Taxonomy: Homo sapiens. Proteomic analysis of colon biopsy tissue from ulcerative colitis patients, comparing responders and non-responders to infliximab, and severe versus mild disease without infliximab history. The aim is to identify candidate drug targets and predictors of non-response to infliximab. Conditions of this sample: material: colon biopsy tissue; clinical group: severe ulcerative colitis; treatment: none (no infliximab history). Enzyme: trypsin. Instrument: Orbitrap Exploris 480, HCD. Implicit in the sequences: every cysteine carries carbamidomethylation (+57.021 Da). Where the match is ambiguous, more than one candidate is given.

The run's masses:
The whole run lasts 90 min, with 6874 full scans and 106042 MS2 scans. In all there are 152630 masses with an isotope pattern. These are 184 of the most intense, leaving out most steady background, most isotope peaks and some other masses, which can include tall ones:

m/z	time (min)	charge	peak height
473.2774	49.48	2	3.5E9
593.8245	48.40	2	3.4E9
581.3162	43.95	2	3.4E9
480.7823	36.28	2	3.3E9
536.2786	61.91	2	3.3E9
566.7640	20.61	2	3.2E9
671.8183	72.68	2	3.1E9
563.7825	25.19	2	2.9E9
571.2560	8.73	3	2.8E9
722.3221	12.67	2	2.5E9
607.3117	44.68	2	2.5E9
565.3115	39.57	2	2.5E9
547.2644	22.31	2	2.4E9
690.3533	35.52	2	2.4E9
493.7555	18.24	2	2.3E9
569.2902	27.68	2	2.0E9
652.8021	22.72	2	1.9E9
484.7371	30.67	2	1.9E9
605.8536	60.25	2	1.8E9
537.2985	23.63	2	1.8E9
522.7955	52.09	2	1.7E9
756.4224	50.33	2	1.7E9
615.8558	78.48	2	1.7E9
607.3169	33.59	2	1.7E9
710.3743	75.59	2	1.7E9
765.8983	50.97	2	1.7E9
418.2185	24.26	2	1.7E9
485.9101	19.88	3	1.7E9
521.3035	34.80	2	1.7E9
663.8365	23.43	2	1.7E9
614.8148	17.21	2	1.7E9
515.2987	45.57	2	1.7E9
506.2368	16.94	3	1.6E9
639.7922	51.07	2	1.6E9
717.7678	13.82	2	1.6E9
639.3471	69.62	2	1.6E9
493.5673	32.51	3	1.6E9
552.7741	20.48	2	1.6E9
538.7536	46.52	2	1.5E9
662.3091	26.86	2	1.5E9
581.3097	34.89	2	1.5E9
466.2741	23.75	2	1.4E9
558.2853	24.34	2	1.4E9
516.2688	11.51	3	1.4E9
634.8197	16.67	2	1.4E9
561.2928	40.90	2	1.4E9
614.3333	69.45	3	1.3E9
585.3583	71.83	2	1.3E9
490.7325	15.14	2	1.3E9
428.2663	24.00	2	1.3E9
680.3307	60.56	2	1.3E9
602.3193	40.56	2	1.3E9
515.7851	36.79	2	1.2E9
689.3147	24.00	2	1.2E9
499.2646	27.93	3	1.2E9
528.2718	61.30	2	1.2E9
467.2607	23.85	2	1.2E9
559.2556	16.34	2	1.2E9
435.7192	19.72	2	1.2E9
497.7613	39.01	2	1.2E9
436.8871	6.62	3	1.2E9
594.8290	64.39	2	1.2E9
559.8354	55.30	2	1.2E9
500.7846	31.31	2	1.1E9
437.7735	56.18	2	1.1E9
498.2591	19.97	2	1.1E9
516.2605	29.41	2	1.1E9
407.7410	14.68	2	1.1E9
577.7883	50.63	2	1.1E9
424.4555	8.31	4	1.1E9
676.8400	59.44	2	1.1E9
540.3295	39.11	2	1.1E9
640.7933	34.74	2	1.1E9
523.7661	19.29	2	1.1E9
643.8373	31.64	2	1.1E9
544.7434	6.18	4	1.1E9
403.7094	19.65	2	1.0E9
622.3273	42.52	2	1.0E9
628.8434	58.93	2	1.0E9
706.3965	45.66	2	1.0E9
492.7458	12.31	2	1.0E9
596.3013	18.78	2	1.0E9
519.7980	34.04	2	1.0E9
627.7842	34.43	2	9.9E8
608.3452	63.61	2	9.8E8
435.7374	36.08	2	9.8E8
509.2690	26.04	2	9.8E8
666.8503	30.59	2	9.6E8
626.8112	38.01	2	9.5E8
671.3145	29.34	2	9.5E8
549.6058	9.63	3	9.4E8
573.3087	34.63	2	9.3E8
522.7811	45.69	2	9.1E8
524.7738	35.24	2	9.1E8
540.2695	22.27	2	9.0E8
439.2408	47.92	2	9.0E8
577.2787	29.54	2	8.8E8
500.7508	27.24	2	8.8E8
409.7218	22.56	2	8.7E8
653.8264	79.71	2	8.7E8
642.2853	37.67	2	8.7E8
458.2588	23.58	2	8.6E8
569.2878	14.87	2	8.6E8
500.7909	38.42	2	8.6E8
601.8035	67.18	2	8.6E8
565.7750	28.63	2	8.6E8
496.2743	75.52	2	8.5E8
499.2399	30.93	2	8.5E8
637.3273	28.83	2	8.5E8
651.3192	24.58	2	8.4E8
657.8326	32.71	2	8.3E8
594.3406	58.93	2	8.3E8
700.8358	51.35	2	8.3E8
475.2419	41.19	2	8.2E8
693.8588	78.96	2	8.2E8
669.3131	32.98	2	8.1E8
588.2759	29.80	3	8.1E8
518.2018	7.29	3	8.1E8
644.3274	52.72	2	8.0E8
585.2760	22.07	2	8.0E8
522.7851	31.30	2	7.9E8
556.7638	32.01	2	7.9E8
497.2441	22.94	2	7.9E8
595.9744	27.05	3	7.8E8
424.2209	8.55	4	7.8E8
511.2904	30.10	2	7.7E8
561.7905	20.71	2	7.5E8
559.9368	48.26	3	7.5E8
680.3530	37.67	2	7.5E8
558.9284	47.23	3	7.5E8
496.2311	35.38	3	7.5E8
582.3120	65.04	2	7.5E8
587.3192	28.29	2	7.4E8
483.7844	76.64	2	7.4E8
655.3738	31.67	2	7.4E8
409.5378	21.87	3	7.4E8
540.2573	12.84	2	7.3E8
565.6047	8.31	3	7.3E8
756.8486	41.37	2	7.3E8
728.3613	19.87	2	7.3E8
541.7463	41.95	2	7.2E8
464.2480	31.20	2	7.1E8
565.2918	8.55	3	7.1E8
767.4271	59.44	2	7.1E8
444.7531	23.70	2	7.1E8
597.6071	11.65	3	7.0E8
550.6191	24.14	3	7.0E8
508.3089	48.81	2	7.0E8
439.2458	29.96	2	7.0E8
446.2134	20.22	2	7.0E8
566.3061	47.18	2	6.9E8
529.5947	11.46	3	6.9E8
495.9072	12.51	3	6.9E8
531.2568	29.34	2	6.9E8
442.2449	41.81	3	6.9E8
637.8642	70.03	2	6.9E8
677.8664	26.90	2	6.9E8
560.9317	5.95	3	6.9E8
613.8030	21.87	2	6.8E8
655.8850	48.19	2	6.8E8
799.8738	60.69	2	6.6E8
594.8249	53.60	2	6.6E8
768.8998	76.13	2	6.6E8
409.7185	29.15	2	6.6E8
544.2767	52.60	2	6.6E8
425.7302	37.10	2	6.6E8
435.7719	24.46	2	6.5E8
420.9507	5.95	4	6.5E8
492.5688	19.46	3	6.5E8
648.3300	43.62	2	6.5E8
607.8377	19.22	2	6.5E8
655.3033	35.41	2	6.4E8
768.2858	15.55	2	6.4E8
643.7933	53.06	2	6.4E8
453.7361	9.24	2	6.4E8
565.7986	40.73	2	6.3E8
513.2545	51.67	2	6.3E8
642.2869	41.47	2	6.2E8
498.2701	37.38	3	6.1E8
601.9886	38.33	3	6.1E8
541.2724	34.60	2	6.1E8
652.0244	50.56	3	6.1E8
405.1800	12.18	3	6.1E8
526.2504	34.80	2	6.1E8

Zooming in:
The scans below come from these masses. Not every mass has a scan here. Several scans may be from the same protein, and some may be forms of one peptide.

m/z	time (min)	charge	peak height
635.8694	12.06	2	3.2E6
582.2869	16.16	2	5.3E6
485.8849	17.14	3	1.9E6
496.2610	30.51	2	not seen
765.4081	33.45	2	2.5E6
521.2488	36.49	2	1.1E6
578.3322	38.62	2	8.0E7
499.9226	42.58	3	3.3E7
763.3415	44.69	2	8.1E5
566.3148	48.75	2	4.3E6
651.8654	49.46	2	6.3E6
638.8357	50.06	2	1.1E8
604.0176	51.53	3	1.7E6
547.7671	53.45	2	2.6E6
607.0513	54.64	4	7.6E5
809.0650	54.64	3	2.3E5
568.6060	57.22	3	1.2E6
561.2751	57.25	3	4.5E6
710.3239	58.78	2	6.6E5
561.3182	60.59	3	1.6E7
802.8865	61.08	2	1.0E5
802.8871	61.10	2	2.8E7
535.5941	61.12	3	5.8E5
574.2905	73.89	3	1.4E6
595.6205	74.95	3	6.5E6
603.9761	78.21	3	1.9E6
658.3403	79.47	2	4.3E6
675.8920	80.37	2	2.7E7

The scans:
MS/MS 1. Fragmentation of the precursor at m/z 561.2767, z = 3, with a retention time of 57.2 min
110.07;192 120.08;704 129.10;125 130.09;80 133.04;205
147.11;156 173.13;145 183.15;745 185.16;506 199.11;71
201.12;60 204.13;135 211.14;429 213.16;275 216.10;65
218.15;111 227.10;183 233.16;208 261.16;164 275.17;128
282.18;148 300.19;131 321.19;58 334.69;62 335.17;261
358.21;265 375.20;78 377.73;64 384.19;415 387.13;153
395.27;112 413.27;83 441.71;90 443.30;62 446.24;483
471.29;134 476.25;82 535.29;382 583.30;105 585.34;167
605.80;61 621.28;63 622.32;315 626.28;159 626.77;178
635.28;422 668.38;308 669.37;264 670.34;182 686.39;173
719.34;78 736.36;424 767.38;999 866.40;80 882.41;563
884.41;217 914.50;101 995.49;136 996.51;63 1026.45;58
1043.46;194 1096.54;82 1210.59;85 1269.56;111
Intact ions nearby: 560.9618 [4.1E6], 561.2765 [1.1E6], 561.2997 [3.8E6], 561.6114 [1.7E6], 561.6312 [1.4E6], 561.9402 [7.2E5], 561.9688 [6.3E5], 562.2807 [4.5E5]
Plausible peptides: {"IVSLPECFNSPYGAK": "firm"}
Protein: Omega-amidase NIT2 (NIT2, Q9NQR4)
Annotation:
- 120.08: immonium F
- 185.16: a2
- 736.36: y7
- 635.28: y11++
- 535.29: y5
- 622.32: y6
- 213.16: b2
- 133.04: immonium C(cam)
- 1043.46: y9
- 626.77: y11-NH3++
- 626.28: y11-H2O++
- 147.11: y1
- 282.18: b3-H2O
- 300.19: b3
- 275.17: y3
- 129.10: y1-H2O
- 395.27: b4-H2O
- 1269.56: y11
- 218.15: y2
- 413.27: b4
- 130.09: y1-NH3
- 866.40: y8-NH3
- 719.34: y7-NH3
- 201.12: y2-NH3
- 1026.45: y9-NH3

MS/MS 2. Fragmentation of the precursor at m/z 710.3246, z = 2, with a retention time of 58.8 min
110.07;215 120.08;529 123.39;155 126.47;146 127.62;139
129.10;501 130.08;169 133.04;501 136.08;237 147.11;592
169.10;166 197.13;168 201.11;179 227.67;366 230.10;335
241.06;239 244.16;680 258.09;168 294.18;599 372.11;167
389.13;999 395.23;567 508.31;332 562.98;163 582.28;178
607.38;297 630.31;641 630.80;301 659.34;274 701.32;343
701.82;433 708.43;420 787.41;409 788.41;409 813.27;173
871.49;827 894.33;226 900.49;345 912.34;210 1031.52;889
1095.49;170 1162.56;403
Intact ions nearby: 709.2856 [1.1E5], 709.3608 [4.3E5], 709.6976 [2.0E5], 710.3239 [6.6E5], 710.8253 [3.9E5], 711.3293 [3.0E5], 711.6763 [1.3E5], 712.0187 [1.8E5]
Plausible peptides: {"CPMCYTVITFK": "firm"}
Protein: E3 ubiquitin-protein ligase XIAP (XIAP, P98170)
Annotation:
- 389.13: b3
- 1031.52: y8
- 871.49: y7
- 630.31: y10++
- 294.18: y2
- 147.11: y1
- 395.23: y3
- 120.08: immonium F
- 133.04: a1
- 129.10: y1-H2O
- 701.82: p-NH3++
- 708.43: y6
- 1162.56: y9
- 701.32: p-H2O++
- 230.10: a2
- 508.31: y4
- 607.38: y5
- 136.08: immonium Y
- 894.33: b7-H2O
- 912.34: b7
- 813.27: b6
- 130.08: y1-NH3
- 258.09: b2

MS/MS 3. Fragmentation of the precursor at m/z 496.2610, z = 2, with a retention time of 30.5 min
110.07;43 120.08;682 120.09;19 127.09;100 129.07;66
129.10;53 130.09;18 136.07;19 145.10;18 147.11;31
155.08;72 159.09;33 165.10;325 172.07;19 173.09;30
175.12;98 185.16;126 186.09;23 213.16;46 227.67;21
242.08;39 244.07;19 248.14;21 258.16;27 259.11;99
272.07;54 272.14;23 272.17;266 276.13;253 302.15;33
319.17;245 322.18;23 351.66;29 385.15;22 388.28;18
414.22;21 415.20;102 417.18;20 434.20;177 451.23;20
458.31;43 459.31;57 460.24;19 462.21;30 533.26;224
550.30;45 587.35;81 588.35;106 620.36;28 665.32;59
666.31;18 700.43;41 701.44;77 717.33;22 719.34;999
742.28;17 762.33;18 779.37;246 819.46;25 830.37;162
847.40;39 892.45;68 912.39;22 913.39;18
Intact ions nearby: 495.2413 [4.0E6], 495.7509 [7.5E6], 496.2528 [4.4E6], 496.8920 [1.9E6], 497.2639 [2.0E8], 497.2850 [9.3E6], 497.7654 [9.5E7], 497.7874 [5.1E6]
Plausible peptides: {"VLNDVEFR": "firm"}
Protein: Transcription initiation factor IIA subunit 2 (GTF2A2, P52657)
Annotation:
- 120.08: immonium F
- 779.37: y6
- 533.26: y4-NH3
- 185.16: a2
- 175.12: y1
- 892.45: y7
- 665.32: y5
- 213.16: b2
- 550.30: y4
- 322.18: y2
- 451.23: y3

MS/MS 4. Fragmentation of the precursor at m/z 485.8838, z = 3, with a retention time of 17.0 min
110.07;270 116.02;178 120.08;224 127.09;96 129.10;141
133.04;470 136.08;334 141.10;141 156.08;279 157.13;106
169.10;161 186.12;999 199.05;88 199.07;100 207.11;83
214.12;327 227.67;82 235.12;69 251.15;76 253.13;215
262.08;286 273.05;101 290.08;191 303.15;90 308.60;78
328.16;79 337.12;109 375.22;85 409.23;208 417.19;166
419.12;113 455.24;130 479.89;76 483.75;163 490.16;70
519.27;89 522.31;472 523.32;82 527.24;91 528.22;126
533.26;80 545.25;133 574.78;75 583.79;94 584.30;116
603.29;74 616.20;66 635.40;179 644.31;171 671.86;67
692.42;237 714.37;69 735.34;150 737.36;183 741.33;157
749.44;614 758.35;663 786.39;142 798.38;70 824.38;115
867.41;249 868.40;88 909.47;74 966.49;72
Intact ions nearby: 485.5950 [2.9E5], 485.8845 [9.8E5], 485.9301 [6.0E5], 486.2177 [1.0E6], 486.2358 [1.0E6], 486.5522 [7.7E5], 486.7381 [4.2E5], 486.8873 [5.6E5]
Plausible peptides: {"CEEAGCGGLLRPH": "firm"}
Protein: NAD-dependent protein deacylase sirtuin-5, mitochondrial (SIRT5, Q9NXA8)
Annotation:
- 749.44: y7
- 522.31: y4
- 133.04: a1
- 262.08: a2
- 156.08: y1
- 110.07: immonium H
- 692.42: y6
- 253.13: y2
- 409.23: y3
- 290.08: b2
- 635.40: y5
- 483.75: y9++
- 455.24: y8++
- 584.30: y11++ isotope
- 419.12: b3
- 583.79: y11++
- 519.27: y10++
- 375.22: y7++
- 479.89: p-H2O+++
- 574.78: y11-H2O++
- 909.47: y8
- 966.49: y9
- 490.16: b4
- 235.12: y2-H2O

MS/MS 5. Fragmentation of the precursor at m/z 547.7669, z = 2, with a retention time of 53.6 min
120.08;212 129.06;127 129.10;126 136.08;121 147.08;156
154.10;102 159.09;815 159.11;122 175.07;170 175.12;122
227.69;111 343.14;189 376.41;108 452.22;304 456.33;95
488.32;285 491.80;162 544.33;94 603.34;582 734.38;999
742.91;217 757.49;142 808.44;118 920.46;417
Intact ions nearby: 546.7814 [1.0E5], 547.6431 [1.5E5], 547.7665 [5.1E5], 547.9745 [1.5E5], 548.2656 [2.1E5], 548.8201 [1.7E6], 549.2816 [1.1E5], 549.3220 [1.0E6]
Plausible peptides: {"SSWMDTVIR": "firm"}
Protein: Dihydrolipoyllysine-residue acetyltransferase component of pyruvate dehydrogenase complex, mitochondrial (DLAT, P10515)
Annotation:
- 734.38: y6
- 159.09: immonium W
- 603.34: y5
- 920.46: y7
- 452.22: y7-NH3++
- 488.32: y4
- 343.14: b3-H2O
- 175.07: b2
- 147.08: a2
- 175.12: y1

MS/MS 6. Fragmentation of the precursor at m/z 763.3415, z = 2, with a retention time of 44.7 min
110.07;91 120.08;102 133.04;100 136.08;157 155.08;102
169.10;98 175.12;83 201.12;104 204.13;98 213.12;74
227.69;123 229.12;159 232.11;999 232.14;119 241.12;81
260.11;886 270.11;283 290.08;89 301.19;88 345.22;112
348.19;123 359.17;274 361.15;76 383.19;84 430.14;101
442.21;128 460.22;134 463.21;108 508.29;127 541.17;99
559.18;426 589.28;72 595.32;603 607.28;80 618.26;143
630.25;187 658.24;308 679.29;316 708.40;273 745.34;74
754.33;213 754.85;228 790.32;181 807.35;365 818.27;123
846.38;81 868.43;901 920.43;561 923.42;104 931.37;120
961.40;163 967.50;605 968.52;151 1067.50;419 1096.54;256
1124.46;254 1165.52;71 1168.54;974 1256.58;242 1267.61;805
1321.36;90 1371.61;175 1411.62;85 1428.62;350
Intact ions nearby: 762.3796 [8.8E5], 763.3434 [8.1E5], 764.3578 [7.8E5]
Plausible peptides: {"PGDCEVCISYLGR": "firm"}
Protein: Mesencephalic astrocyte-derived neurotrophic factor (MANF, P55145)
Annotation:
- 868.43: y7
- 967.50: y8
- 595.32: y5
- 559.18: b5
- 1428.62: y12
- 270.11: b3
- 708.40: y6
- 1096.54: y9
- 1256.58: y10
- 754.33: p-H2O++
- 1371.61: y11
- 136.08: immonium Y
- 460.22: internal VCIS
- 508.29: y4
- 818.27: b7
- 931.37: b8
- 232.14: y2
- 345.22: y3
- 155.08: b2
- 430.14: b4
- 133.04: immonium C(cam)
- 541.17: b5-H2O
- 1411.62: y12-NH3
- 175.12: y1
- 361.15: internal CIS

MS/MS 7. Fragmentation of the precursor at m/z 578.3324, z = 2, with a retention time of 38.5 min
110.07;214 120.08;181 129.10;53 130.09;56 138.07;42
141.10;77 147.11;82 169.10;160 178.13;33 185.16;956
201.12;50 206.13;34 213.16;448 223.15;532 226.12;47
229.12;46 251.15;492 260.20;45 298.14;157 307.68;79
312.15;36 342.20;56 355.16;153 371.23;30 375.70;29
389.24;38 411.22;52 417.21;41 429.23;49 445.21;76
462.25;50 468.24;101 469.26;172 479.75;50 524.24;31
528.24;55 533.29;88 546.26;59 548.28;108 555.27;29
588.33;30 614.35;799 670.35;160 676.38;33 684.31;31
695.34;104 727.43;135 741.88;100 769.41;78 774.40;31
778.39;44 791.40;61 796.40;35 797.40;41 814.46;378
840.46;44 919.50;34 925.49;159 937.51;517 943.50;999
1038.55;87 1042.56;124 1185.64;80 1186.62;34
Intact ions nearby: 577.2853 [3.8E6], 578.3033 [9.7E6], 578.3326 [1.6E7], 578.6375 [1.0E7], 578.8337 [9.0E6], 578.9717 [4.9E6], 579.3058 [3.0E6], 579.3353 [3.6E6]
Plausible peptides: {"LVESLPQEIK": "firm"}
Protein: Large ribosomal subunit protein bL12m (MRPL12, P52815)
Annotation:
- 943.50: y8
- 185.16: a2
- 614.35: y5
- 213.16: b2
- 814.46: y7
- 925.49: y8-H2O
- 355.16: internal PQE
- 727.43: y6
- 1042.56: y9
- 468.24: internal LPQE
- 147.11: y1
- 307.68: y5++
- 342.20: b3
- 130.09: y1-NH3
- 129.10: y1-H2O
- 411.22: b4-H2O
- 201.12: internal SL
- 429.23: b4
- 226.12: internal PQ
- 229.12: internal VE
- 260.20: y2
- 389.24: y3
- 371.23: y3-H2O

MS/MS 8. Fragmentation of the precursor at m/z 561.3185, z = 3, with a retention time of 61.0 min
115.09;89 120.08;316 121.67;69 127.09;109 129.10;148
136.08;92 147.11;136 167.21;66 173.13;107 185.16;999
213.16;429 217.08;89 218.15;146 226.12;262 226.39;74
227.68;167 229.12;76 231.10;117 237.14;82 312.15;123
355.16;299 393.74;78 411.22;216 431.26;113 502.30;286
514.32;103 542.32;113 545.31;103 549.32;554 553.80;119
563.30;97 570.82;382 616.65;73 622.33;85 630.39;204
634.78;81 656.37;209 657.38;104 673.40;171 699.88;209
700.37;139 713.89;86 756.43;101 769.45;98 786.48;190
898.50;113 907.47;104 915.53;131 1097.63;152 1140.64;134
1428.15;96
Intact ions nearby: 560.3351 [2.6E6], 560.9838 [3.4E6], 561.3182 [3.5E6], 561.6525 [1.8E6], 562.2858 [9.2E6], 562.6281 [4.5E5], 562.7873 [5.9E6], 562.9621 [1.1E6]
Against scan 7, the neutral mass is about 526.28 Da heavier. The peaks in common include scan 7's b2 and y1. Shifted by that mass, divided by the ion's charge: that scan's y2 to 786.48 (y7 here), y3 to 915.53 (y8 here), y5 to 1140.64 (y10 here), y5++ to 570.82 (y10++ here).
Plausible peptides: {"LVESLPQEIK[+43.0058]ANVAK": "good"}
Protein: Large ribosomal subunit protein bL12m (MRPL12, P52815)
Annotation:
- 185.16: a2
- 213.16: b2
- 570.82: y10++
- 355.16: internal PQE
- 502.30: y5
- 226.12: internal PQ
- 411.22: b4-H2O
- 656.37: y6-NH3
- 786.48: y7
- 673.40: y6
- 129.10: y1-H2O
- 218.15: y2
- 147.11: y1
- 1140.64: y10
- 915.53: y8
- 431.26: y4
- 898.50: y8-NH3
- 542.32: b5
- 769.45: y7-NH3
- 217.08: internal ES
- 393.74: y7++
- 229.12: internal VE

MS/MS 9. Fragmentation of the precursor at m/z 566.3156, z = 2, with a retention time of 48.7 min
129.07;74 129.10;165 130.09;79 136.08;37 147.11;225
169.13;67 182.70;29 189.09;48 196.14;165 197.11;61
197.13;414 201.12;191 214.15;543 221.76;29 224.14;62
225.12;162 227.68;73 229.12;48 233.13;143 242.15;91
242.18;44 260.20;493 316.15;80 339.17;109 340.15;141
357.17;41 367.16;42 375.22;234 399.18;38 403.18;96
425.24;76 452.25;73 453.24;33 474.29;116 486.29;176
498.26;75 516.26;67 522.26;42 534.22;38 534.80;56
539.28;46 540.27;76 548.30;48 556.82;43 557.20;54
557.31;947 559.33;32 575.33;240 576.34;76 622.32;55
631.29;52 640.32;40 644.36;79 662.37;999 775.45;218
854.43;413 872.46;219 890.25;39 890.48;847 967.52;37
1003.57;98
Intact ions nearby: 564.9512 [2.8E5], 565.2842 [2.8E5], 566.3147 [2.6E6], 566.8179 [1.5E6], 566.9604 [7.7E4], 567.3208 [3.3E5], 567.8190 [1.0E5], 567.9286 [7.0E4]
Plausible peptides: {"QIDLSTVDLK": "firm"}
Protein: Mesencephalic astrocyte-derived neurotrophic factor (MANF, P55145)
Annotation:
- 662.37: y6
- 557.31: p-H2O++
- 890.48: y8
- 214.15: a2
- 260.20: y2
- 854.43: b8-H2O
- 575.33: y5
- 375.22: y3
- 147.11: y1
- 872.46: y8-H2O
- 775.45: y7
- 201.12: internal LS
- 129.10: y1-H2O
- 225.12: b2-NH3
- 340.15: b3-NH3
- 474.29: y4
- 339.17: b3-H2O
- 1003.57: y9
- 403.18: internal STVD
- 242.15: b2
- 316.15: internal DLS
- 644.36: y6-H2O
- 130.09: y1-NH3
- 540.27: b5-NH3
- 452.25: b4-H2O
- 224.14: b2-H2O
- 229.12: internal ID
- 189.09: internal ST
- 539.28: b5-H2O
- 242.18: y2-H2O
- 357.17: b3
- 640.32: b6-H2O
- 967.52: b9-H2O
- 453.24: b4-NH3

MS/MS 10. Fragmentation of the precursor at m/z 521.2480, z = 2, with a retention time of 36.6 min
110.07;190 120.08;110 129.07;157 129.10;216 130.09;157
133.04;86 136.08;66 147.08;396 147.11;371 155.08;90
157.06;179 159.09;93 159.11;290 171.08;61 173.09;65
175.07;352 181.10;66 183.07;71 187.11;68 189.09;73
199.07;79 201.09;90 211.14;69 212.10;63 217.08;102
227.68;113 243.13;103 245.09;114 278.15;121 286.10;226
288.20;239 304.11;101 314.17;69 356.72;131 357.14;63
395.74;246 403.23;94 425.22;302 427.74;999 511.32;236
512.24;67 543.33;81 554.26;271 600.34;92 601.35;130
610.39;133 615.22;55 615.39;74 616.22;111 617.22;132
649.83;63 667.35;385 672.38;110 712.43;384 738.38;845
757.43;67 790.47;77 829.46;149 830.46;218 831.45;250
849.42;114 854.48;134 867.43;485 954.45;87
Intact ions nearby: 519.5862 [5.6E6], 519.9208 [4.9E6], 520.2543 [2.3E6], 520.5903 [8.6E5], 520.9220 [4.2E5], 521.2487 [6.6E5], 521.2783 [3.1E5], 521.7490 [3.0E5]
Plausible peptides: {"SSEALEFMK": "firm"}
Protein: BSD domain-containing protein 1 (BSDC1, Q9NW68)
Annotation:
- 738.38: y6
- 867.43: y7
- 147.08: a2
- 667.35: y5
- 147.11: y1
- 175.07: b2
- 425.22: y3
- 554.26: y4
- 286.10: b3-H2O
- 129.10: y1-H2O
- 157.06: b2-H2O
- 130.09: y1-NH3
- 278.15: y2
- 849.42: y7-H2O
- 120.08: immonium F
- 243.13: internal LE
- 217.08: internal SE
- 304.11: b3
- 201.09: internal EA
- 954.45: y8
- 199.07: internal SE-H2O
- 189.09: internal SE-CO
- 183.07: internal EA-H2O
- 314.17: internal EAL
- 512.24: p-H2O++
- 173.09: internal EA-CO
- 357.14: b4-H2O

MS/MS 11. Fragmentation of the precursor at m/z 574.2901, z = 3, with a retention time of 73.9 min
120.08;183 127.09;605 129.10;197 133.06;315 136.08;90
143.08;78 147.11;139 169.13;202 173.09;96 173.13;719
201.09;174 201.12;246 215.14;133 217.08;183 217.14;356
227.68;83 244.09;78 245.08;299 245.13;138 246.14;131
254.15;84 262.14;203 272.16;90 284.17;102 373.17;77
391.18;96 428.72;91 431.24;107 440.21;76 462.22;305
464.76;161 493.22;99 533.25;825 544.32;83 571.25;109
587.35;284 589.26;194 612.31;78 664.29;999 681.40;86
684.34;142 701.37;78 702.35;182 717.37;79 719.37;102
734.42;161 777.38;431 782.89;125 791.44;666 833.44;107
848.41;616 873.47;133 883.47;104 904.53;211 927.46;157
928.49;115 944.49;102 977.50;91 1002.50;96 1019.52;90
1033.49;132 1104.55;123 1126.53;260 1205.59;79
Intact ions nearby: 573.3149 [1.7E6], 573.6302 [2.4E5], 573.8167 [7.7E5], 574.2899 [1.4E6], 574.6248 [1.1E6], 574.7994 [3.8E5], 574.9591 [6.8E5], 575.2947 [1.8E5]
Plausible peptides: {"IMDQTLK[+43.0058]ALMAAEDK": "good"}
Protein: Isoform 3 of Tropomyosin alpha-1 chain (TPM1, P09493-3) (or a close relative)
Annotation:
- 664.29: y6
- 533.25: y5
- 848.41: y8
- 777.38: y7
- 217.14: a2
- 462.22: y4
- 245.08: internal ED
- 262.14: y2
- 129.10: y1-H2O
- 589.26: b5
- 217.08: internal ED-CO
- 702.35: b6
- 201.09: internal AE
- 927.46: b8-NH3
- 684.34: b6-H2O
- 147.11: y1
- 245.13: b2
- 215.14: internal TL
- 571.25: b5-H2O
- 944.49: b8
- 391.18: y3
- 1002.50: y9-NH3
- 173.09: internal AE-CO
- 428.72: b7-NH3++
- 1019.52: y9
- 143.08: internal AA
- 244.09: internal DQ
- 373.17: y3-H2O

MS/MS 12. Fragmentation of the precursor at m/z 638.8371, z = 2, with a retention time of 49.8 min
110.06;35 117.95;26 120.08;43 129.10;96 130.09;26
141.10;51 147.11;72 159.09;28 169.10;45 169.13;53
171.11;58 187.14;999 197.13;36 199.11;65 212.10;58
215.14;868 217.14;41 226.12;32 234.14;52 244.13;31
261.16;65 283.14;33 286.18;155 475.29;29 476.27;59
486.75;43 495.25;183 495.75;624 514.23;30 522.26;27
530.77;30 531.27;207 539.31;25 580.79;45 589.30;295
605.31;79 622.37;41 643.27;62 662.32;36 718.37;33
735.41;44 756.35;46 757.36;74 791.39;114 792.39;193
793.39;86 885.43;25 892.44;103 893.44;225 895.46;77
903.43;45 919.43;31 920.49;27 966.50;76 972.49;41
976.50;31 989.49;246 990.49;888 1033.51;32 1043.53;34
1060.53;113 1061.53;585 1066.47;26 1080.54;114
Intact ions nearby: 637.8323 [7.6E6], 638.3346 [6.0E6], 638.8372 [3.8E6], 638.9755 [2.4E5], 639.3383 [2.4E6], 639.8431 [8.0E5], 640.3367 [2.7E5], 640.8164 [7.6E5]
Plausible peptides: {"VPNACLFTINK": "good"}
Protein: DNA-directed RNA polymerase II subunit RPB11-b2 (POLR2J3, Q9H1A7) (or a close relative)
Annotation:
- 589.30: y10++
- 1080.54: y9
- 129.10: y1-H2O
- 895.46: y7
- 966.50: y8
- 147.11: y1
- 261.16: y2
- 169.13: a2
- 903.43: b8
- 580.79: y10-NH3++
- 120.08: immonium F
- 197.13: b2
- 244.13: y2-NH3
- 475.29: y4
- 130.09: y1-NH3
- 885.43: b8-H2O
Likely also present: TLAPTWEELSK (2+), giving b2 215.14, y2 234.14, b3 286.18, y4 476.27, y5 605.31, y6 791.39, y7 892.44, y8 989.49, y9 1060.53

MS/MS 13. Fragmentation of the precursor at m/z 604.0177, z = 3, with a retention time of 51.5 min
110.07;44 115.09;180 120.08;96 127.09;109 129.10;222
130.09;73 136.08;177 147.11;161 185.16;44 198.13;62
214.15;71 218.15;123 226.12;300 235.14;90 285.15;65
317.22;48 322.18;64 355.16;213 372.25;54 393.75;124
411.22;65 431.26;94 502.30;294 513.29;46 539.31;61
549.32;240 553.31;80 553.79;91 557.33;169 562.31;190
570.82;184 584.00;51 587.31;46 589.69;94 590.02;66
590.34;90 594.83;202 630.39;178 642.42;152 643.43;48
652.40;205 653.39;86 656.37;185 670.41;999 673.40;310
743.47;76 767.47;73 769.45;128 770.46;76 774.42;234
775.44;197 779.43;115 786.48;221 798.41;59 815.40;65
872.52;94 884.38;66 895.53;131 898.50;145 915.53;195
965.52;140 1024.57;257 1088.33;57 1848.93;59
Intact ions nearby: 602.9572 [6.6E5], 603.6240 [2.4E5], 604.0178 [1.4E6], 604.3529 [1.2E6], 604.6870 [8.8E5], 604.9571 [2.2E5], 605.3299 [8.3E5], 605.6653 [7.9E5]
Compared with scan 8, this peptide measures about 128.10 Da heavier. The peaks in common include scan 8's y2, y4, y5, y6, y7, y7++, y8 and y10++. Shifted by that mass: that scan's b5 to 670.41 (b6 here).
Plausible peptides: {"KLVESLPQEIK[+43.0058]ANVAK": "good"}
Protein: Large ribosomal subunit protein bL12m (MRPL12, P52815)
Annotation:
- 670.41: b6
- 673.40: y6
- 226.12: internal PQ
- 502.30: y5
- 1024.57: b9
- 129.10: y1-H2O
- 786.48: y7
- 355.16: internal PQE
- 652.40: b6-H2O
- 915.53: y8
- 562.31: y10-NH3++
- 656.37: y6-NH3
- 570.82: y10++
- 557.33: b5
- 147.11: y1
- 642.42: a6
- 898.50: y8-NH3
- 895.53: b8
- 393.75: y7++
- 218.15: y2
- 431.26: y4
- 653.39: b6-NH3
- 130.09: y1-NH3
- 767.47: b7
- 285.15: internal ANV
- 539.31: b5-H2O
- 317.22: y3
- 513.29: y9-H2O++

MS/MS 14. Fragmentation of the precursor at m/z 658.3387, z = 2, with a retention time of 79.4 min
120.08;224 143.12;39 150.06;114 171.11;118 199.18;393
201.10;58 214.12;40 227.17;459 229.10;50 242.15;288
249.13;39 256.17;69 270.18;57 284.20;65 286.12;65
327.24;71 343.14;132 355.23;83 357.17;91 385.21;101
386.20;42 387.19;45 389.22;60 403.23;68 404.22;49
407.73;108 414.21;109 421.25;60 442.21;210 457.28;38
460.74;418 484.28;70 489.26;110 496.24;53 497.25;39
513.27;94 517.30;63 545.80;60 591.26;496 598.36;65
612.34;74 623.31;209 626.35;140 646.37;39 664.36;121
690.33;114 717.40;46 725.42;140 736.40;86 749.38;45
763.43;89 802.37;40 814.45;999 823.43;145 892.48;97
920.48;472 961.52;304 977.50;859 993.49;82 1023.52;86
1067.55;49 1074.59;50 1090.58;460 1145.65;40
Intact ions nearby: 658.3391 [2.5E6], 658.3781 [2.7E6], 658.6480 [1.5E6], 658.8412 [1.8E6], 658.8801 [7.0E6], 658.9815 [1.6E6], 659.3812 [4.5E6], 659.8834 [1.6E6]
Plausible peptides: {"IQDVGLVPMGGVM": "firm"}
Protein: Large ribosomal subunit protein bL12m (MRPL12, P52815)
Annotation:
- 591.26: y6
- 242.15: b2
- 725.42: b7
- 626.35: b6
- 150.06: y1
- 690.33: y7
- 513.27: b5
- 357.17: b3
- 598.36: a6
- 496.24: b5-NH3
- 1067.55: b11
- 249.13: y2

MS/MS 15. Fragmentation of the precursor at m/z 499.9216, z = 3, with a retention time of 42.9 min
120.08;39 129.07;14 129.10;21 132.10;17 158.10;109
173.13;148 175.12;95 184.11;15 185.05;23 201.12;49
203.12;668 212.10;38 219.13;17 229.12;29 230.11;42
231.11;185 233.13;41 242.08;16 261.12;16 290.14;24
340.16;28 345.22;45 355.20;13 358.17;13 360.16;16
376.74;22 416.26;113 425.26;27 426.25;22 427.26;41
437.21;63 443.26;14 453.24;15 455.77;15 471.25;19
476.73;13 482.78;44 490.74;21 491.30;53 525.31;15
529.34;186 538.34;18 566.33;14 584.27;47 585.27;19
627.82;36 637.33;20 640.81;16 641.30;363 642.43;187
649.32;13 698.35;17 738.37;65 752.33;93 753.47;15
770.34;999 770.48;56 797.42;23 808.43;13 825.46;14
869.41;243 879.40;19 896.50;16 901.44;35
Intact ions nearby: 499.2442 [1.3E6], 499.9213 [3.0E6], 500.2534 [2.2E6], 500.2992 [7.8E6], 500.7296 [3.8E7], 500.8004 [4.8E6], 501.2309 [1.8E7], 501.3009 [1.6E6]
Plausible peptides: {"SIDDLEEK[+43.0058]VAHAK": "tentative"}
Protein: Isoform 3 of Tropomyosin alpha-1 chain (TPM1, P09493-3) (or a close relative), if the peptide is right
Annotation:
- 173.13: a2
- 201.12: b2
- 426.25: y4
- 129.10: y1-H2O
- 640.81: b11++
- 525.31: y5
- 825.46: y7
- 355.20: y3
- 808.43: y7-NH3
- 649.32: y11++

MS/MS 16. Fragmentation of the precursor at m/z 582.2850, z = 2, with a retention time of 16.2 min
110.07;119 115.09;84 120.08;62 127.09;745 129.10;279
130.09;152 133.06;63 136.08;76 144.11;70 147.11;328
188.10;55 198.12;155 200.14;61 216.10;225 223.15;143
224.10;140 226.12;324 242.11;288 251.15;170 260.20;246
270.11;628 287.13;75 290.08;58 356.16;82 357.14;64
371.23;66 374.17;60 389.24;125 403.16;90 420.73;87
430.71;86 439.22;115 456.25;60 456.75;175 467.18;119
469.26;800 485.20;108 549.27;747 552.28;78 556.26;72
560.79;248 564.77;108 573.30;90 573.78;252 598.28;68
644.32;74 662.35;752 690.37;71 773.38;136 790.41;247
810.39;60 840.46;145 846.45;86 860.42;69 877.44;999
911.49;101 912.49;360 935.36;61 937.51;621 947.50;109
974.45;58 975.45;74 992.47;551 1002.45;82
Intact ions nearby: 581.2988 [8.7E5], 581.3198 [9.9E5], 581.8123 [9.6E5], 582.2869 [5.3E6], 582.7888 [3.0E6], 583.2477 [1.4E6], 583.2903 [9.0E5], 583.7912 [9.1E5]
Plausible peptides: {"K[+43.0058]DSQICELK": "fair", "[+43.0058]-KDSQICELK": "speculative"}
Protein: Mesencephalic astrocyte-derived neurotrophic factor (MANF, P55145)
Annotation (top candidate):
- 877.44: y7
- 662.35: y5
- 549.27: y4
- 270.11: b2-NH3
- 992.47: y8
- 147.11: y1
- 129.10: y1-H2O
- 573.78: p-NH3++
- 790.41: y6
- 260.20: y2
- 216.10: internal SQ
- 130.09: y1-NH3
- 773.38: y6-NH3
- 389.24: y3
- 439.22: y7++
- 485.20: b4-NH3
- 403.16: internal ICE
- 430.71: y7-NH3++
- 356.16: b3-H2O
- 287.13: b2
- 975.45: y8-NH3
- 144.11: a1
- 860.42: y7-NH3
- 598.28: b5-NH3
- 371.23: y3-H2O
- 357.14: b3-NH3
- 374.17: b3
- 974.45: y8-H2O
- 290.08: internal CE
- 188.10: internal SQ-CO

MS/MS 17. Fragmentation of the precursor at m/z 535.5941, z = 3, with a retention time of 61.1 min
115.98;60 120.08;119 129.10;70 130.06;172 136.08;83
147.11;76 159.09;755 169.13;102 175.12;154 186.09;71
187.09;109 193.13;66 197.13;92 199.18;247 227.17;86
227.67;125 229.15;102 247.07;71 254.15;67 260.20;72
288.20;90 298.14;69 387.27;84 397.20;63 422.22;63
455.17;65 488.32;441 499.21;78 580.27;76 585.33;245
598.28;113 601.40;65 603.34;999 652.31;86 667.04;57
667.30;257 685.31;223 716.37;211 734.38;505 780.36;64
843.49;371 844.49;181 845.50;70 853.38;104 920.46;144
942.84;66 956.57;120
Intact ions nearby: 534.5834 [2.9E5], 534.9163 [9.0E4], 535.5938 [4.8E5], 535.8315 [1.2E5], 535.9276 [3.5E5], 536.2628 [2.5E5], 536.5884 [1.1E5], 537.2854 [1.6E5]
Relative to scan 5, the neutral mass is about 510.24 Da heavier. The peaks in common include scan 5's y1, y4, y5, y6 and y7. Shifted by that mass: that scan's b2 to 685.31 (b7 here).
Plausible peptides: {"VPEANSSWMDTVIR": "firm"}
Protein: Dihydrolipoyllysine-residue acetyltransferase component of pyruvate dehydrogenase complex, mitochondrial (DLAT, P10515)
Annotation:
- 603.34: y5
- 159.09: immonium W
- 734.38: y6
- 488.32: y4
- 667.30: b7-H2O
- 585.33: y5-H2O
- 685.31: b7
- 716.37: y6-H2O
- 175.12: y1
- 920.46: y7
- 598.28: b6
- 853.38: b8-H2O
- 169.13: a2
- 197.13: b2
- 288.20: y2
- 387.27: y3
- 499.21: internal PEANS
- 580.27: b6-H2O
- 186.09: internal AN
- 247.07: internal MD
- 298.14: internal PEA
- 397.20: b4

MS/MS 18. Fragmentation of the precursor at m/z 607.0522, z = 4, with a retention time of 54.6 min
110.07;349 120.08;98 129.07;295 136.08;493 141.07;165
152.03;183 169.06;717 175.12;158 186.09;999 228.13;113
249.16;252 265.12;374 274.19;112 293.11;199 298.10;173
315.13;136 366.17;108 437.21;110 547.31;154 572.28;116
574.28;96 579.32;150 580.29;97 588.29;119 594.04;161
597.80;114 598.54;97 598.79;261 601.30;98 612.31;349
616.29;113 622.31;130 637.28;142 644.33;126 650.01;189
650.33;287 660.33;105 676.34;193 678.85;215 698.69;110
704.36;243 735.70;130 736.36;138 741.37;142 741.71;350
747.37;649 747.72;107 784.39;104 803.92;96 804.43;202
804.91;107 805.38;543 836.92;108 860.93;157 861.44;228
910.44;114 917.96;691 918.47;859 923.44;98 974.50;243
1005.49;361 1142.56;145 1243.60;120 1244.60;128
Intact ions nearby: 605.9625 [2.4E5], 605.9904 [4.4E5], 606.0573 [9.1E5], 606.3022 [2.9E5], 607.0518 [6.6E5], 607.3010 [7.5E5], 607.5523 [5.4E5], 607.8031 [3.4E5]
Plausible peptides: {"GQEYINNIHLTHSLEECLVR": "firm"}
Protein: E3 ubiquitin-protein ligase XIAP (XIAP, P98170)
Annotation:
- 186.09: b2
- 918.47: y7
- 169.06: b2-NH3
- 917.96: y15++
- 747.37: y12++
- 805.38: y6
- 136.08: immonium Y
- 265.12: internal EY-CO
- 1005.49: y8
- 110.07: immonium H
- 612.31: y15+++
- 704.36: y17+++
- 974.50: y16++
- 861.44: y14++ isotope
- 678.85: y11++
- 293.11: internal EY
- 676.34: y5
- 650.01: y16+++
- 298.10: b3-NH3
- 175.12: y1
- 860.93: y14++
- 547.31: y4
- 1142.56: y9
- 315.13: b3
- 622.31: y10++
- 1244.60: y10 isotope
- 1243.60: y10
- 228.13: internal IN
- 274.19: y2
- 803.92: y13++

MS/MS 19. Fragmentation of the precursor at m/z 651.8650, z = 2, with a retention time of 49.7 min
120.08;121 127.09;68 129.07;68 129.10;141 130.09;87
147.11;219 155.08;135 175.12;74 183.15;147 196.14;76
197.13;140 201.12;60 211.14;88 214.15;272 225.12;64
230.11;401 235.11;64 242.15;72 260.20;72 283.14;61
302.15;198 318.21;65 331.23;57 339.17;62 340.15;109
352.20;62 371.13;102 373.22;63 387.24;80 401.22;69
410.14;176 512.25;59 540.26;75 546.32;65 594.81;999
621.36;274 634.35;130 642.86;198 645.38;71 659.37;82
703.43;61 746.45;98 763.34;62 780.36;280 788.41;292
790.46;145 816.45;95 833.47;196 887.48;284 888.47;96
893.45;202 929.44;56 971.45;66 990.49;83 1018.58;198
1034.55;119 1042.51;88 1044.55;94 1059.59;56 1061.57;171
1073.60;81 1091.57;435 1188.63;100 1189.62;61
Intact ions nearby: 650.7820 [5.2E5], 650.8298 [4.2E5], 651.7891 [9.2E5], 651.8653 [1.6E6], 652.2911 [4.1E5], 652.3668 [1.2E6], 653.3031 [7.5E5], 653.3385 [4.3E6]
Compared with scan 9, this peptide measures about 171.10 Da heavier. Shared peaks include scan 9's b2 and y1. Shifted by that mass: that scan's y3 to 546.32 (y4 here), y4 to 645.38 (y5 here), y5 to 746.45 (y6 here), y6 to 833.47 (y7 here), y8 to 1061.57 (y9 here).
Plausible peptides: {"QIDLSTVDLK[+43.0058]K": "good"}
Protein: Mesencephalic astrocyte-derived neurotrophic factor (MANF, P55145)
Annotation:
- 214.15: a2
- 147.11: y1
- 642.86: p-H2O++
- 833.47: y7
- 1061.57: y9
- 129.10: y1-H2O
- 340.15: b3-NH3
- 746.45: y6
- 816.45: y7-NH3
- 1044.55: y9-NH3
- 130.09: y1-NH3
- 540.26: b5-NH3
- 242.15: b2
- 645.38: y5
- 546.32: y4
- 318.21: y2
- 225.12: b2-NH3
- 339.17: b3-H2O

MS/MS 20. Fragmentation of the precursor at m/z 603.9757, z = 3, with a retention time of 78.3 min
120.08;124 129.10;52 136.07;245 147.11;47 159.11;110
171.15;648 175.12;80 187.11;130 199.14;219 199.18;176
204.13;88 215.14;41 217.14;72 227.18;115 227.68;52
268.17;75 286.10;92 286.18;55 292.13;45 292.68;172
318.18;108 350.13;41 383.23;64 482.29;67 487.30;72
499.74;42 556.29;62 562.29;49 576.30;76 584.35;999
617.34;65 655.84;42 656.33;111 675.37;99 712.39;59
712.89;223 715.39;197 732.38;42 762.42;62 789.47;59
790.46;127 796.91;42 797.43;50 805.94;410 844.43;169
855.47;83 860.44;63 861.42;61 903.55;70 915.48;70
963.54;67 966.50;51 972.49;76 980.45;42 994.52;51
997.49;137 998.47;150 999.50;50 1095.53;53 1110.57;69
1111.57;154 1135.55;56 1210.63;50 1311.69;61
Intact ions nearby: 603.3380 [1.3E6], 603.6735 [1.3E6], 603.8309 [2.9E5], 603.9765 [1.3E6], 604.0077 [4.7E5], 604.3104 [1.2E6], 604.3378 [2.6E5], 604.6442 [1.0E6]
Plausible peptides: {"LLFSDVYQEMPAQLR": "firm"}
Protein: 2-oxoisovalerate dehydrogenase subunit alpha, mitochondrial (BCKDHA, P12694)
Annotation:
- 584.35: y5
- 136.07: immonium Y
- 715.39: y6
- 199.18: a2
- 292.68: y5++
- 844.43: y7
- 120.08: immonium F
- 227.18: b2
- 675.37: b6
- 175.12: y1
- 972.49: y8
- 576.30: b5
- 487.30: y4
- 1135.55: y9
- 1095.53: b9
- 966.50: b8
- 350.13: internal FSD

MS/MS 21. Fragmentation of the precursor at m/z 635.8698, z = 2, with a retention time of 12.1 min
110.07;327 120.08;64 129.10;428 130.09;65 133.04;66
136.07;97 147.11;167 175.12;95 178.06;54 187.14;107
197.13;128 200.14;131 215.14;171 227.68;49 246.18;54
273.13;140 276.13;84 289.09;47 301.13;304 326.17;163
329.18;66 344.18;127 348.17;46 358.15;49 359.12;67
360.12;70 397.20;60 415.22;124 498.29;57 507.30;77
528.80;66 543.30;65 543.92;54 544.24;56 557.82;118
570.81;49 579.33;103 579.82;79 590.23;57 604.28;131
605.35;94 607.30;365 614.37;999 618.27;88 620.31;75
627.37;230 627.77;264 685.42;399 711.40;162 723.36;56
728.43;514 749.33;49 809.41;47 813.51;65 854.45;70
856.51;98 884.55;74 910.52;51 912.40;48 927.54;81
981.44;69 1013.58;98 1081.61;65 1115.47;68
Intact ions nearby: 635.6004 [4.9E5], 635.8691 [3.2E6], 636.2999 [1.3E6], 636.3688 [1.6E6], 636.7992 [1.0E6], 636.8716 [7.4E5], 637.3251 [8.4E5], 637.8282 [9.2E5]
Plausible peptides: {"LTEAKPVDK[+43.0058]VK": "good"}
Protein: Large ribosomal subunit protein bL12m (MRPL12, P52815)
Annotation:
- 728.43: y6
- 129.10: y1-H2O
- 627.37: p-NH3++
- 215.14: b2
- 147.11: y1
- 326.17: b3-H2O
- 711.40: y6-NH3
- 197.13: b2-H2O
- 344.18: b3
- 415.22: b4
- 187.14: a2
- 579.33: y10++
- 856.51: y7
- 927.54: y8
- 854.45: b8
- 528.80: y9++
- 543.30: b5
- 130.09: y1-NH3
- 397.20: b4-H2O
- 246.18: y2
- 910.52: y8-NH3
- 570.81: y10-NH3++

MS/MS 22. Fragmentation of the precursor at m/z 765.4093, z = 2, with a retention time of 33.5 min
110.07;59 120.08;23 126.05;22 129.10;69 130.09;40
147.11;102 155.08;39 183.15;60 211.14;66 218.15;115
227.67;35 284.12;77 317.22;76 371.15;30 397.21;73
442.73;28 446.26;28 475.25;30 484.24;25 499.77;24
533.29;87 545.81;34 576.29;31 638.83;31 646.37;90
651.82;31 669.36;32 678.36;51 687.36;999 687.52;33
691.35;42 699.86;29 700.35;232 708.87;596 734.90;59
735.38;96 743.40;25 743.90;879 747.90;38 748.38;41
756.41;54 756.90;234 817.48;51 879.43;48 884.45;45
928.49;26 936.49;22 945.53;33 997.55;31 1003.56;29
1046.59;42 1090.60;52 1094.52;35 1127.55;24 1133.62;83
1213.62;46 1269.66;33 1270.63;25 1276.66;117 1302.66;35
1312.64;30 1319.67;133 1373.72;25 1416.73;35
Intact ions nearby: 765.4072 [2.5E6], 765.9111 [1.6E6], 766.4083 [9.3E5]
Plausible peptides: {"IPGESTQK[+43.0058]LSEVAK": "good"}
Protein: Omega-amidase NIT2 (NIT2, Q9NQR4)
Annotation:
- 708.87: y13++
- 756.90: p-NH3++
- 700.35: y13-NH3++
- 1319.67: y12
- 218.15: y2
- 147.11: y1
- 646.37: y6
- 533.29: y5
- 1133.62: y10
- 284.12: internal PGE
- 317.22: y3
- 397.21: b4
- 129.10: y1-H2O
- 211.14: b2
- 183.15: a2
- 756.41: p-H2O++
- 817.48: y7
- 1213.62: b11
- 884.45: b8
- 1046.59: y9
- 130.09: y1-NH3
- 155.08: internal PG
- 1302.66: y12-NH3
- 1416.73: y13
- 945.53: y8
- 699.86: y13-H2O++
- 442.73: b8++
- 446.26: y4
- 484.24: b5

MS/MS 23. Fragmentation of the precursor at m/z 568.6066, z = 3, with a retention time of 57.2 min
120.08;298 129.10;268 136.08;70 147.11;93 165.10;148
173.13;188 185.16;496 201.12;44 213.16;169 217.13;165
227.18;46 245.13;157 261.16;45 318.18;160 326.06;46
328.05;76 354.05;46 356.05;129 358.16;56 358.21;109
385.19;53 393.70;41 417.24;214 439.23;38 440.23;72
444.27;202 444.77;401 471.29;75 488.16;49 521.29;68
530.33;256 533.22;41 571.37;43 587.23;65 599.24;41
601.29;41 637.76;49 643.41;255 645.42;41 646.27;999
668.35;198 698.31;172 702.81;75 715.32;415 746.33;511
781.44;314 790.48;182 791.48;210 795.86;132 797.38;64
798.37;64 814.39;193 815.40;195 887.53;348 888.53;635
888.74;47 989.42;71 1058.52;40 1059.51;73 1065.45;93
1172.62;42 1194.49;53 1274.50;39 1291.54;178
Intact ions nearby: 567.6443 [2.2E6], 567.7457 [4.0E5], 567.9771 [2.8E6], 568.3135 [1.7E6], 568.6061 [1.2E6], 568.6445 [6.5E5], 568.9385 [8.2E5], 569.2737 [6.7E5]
Plausible peptides: unidentified

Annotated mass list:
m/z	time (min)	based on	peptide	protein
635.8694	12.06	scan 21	LTEAKPVDK[+43.0058]VK	MRPL12
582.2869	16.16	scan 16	K[+43.0058]DSQICELK (site uncertain)	MANF
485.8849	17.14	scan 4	CEEAGCGGLLRPH	SIRT5
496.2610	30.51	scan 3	VLNDVEFR	GTF2A2
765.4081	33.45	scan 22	IPGESTQK[+43.0058]LSEVAK	NIT2
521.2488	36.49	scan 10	SSEALEFMK	BSDC1
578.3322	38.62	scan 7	LVESLPQEIK	MRPL12
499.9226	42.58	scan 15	SIDDLEEK[+43.0058]VAHAK (only a guess)	TPM1 (or a close relative), if the peptide is right
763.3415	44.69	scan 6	PGDCEVCISYLGR	MANF
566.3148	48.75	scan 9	QIDLSTVDLK	MANF
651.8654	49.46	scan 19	QIDLSTVDLK[+43.0058]K	MANF
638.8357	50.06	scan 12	VPNACLFTINK	POLR2J3 (or a close relative)
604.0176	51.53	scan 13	KLVESLPQEIK[+43.0058]ANVAK	MRPL12
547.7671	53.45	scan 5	SSWMDTVIR	DLAT
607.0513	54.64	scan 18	GQEYINNIHLTHSLEECLVR	XIAP
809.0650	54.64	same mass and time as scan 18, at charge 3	GQEYINNIHLTHSLEECLVR	XIAP
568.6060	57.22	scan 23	unknown	-
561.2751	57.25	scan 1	IVSLPECFNSPYGAK	NIT2
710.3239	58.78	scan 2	CPMCYTVITFK	XIAP
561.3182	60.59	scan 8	LVESLPQEIK[+43.0058]ANVAK	MRPL12
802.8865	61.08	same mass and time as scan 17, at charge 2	VPEANSSWMDTVIR	DLAT
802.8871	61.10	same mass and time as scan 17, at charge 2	VPEANSSWMDTVIR	DLAT
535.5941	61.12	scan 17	VPEANSSWMDTVIR	DLAT
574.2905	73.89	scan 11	IMDQTLK[+43.0058]ALMAAEDK	TPM1 (or a close relative)
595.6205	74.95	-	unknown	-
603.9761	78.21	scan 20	LLFSDVYQEMPAQLR	BCKDHA
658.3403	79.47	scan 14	IQDVGLVPMGGVM	MRPL12
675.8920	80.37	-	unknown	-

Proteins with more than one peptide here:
- Scans 1 and 22: 2 peptides of Omega-amidase NIT2 (NIT2, Q9NQR4). These scans cover residues 38-52 and 61-74 of its 276 residues.
- Scans 2 and 18: 2 peptides of E3 ubiquitin-protein ligase XIAP (XIAP, P98170). These scans cover residues 335-354 and 481-491 of its 497 residues.
- Scans 5 and 17: 2 peptides of Dihydrolipoyllysine-residue acetyltransferase component of pyruvate dehydrogenase complex, mitochondrial (DLAT, P10515). These scans cover residues 491-504 of its 647 residues.
- Scans 6, 9, 16 and 19: 4 peptides of Mesencephalic astrocyte-derived neurotrophic factor (MANF, P55145). These scans cover residues 27-39, 112-120 and 124-134 of its 182 residues.
- Scans 7, 8, 13, 14 and 21: 5 peptides of Large ribosomal subunit protein bL12m (MRPL12, P52815). These scans cover residues 92-104, 134-144 and 163-178 of its 198 residues.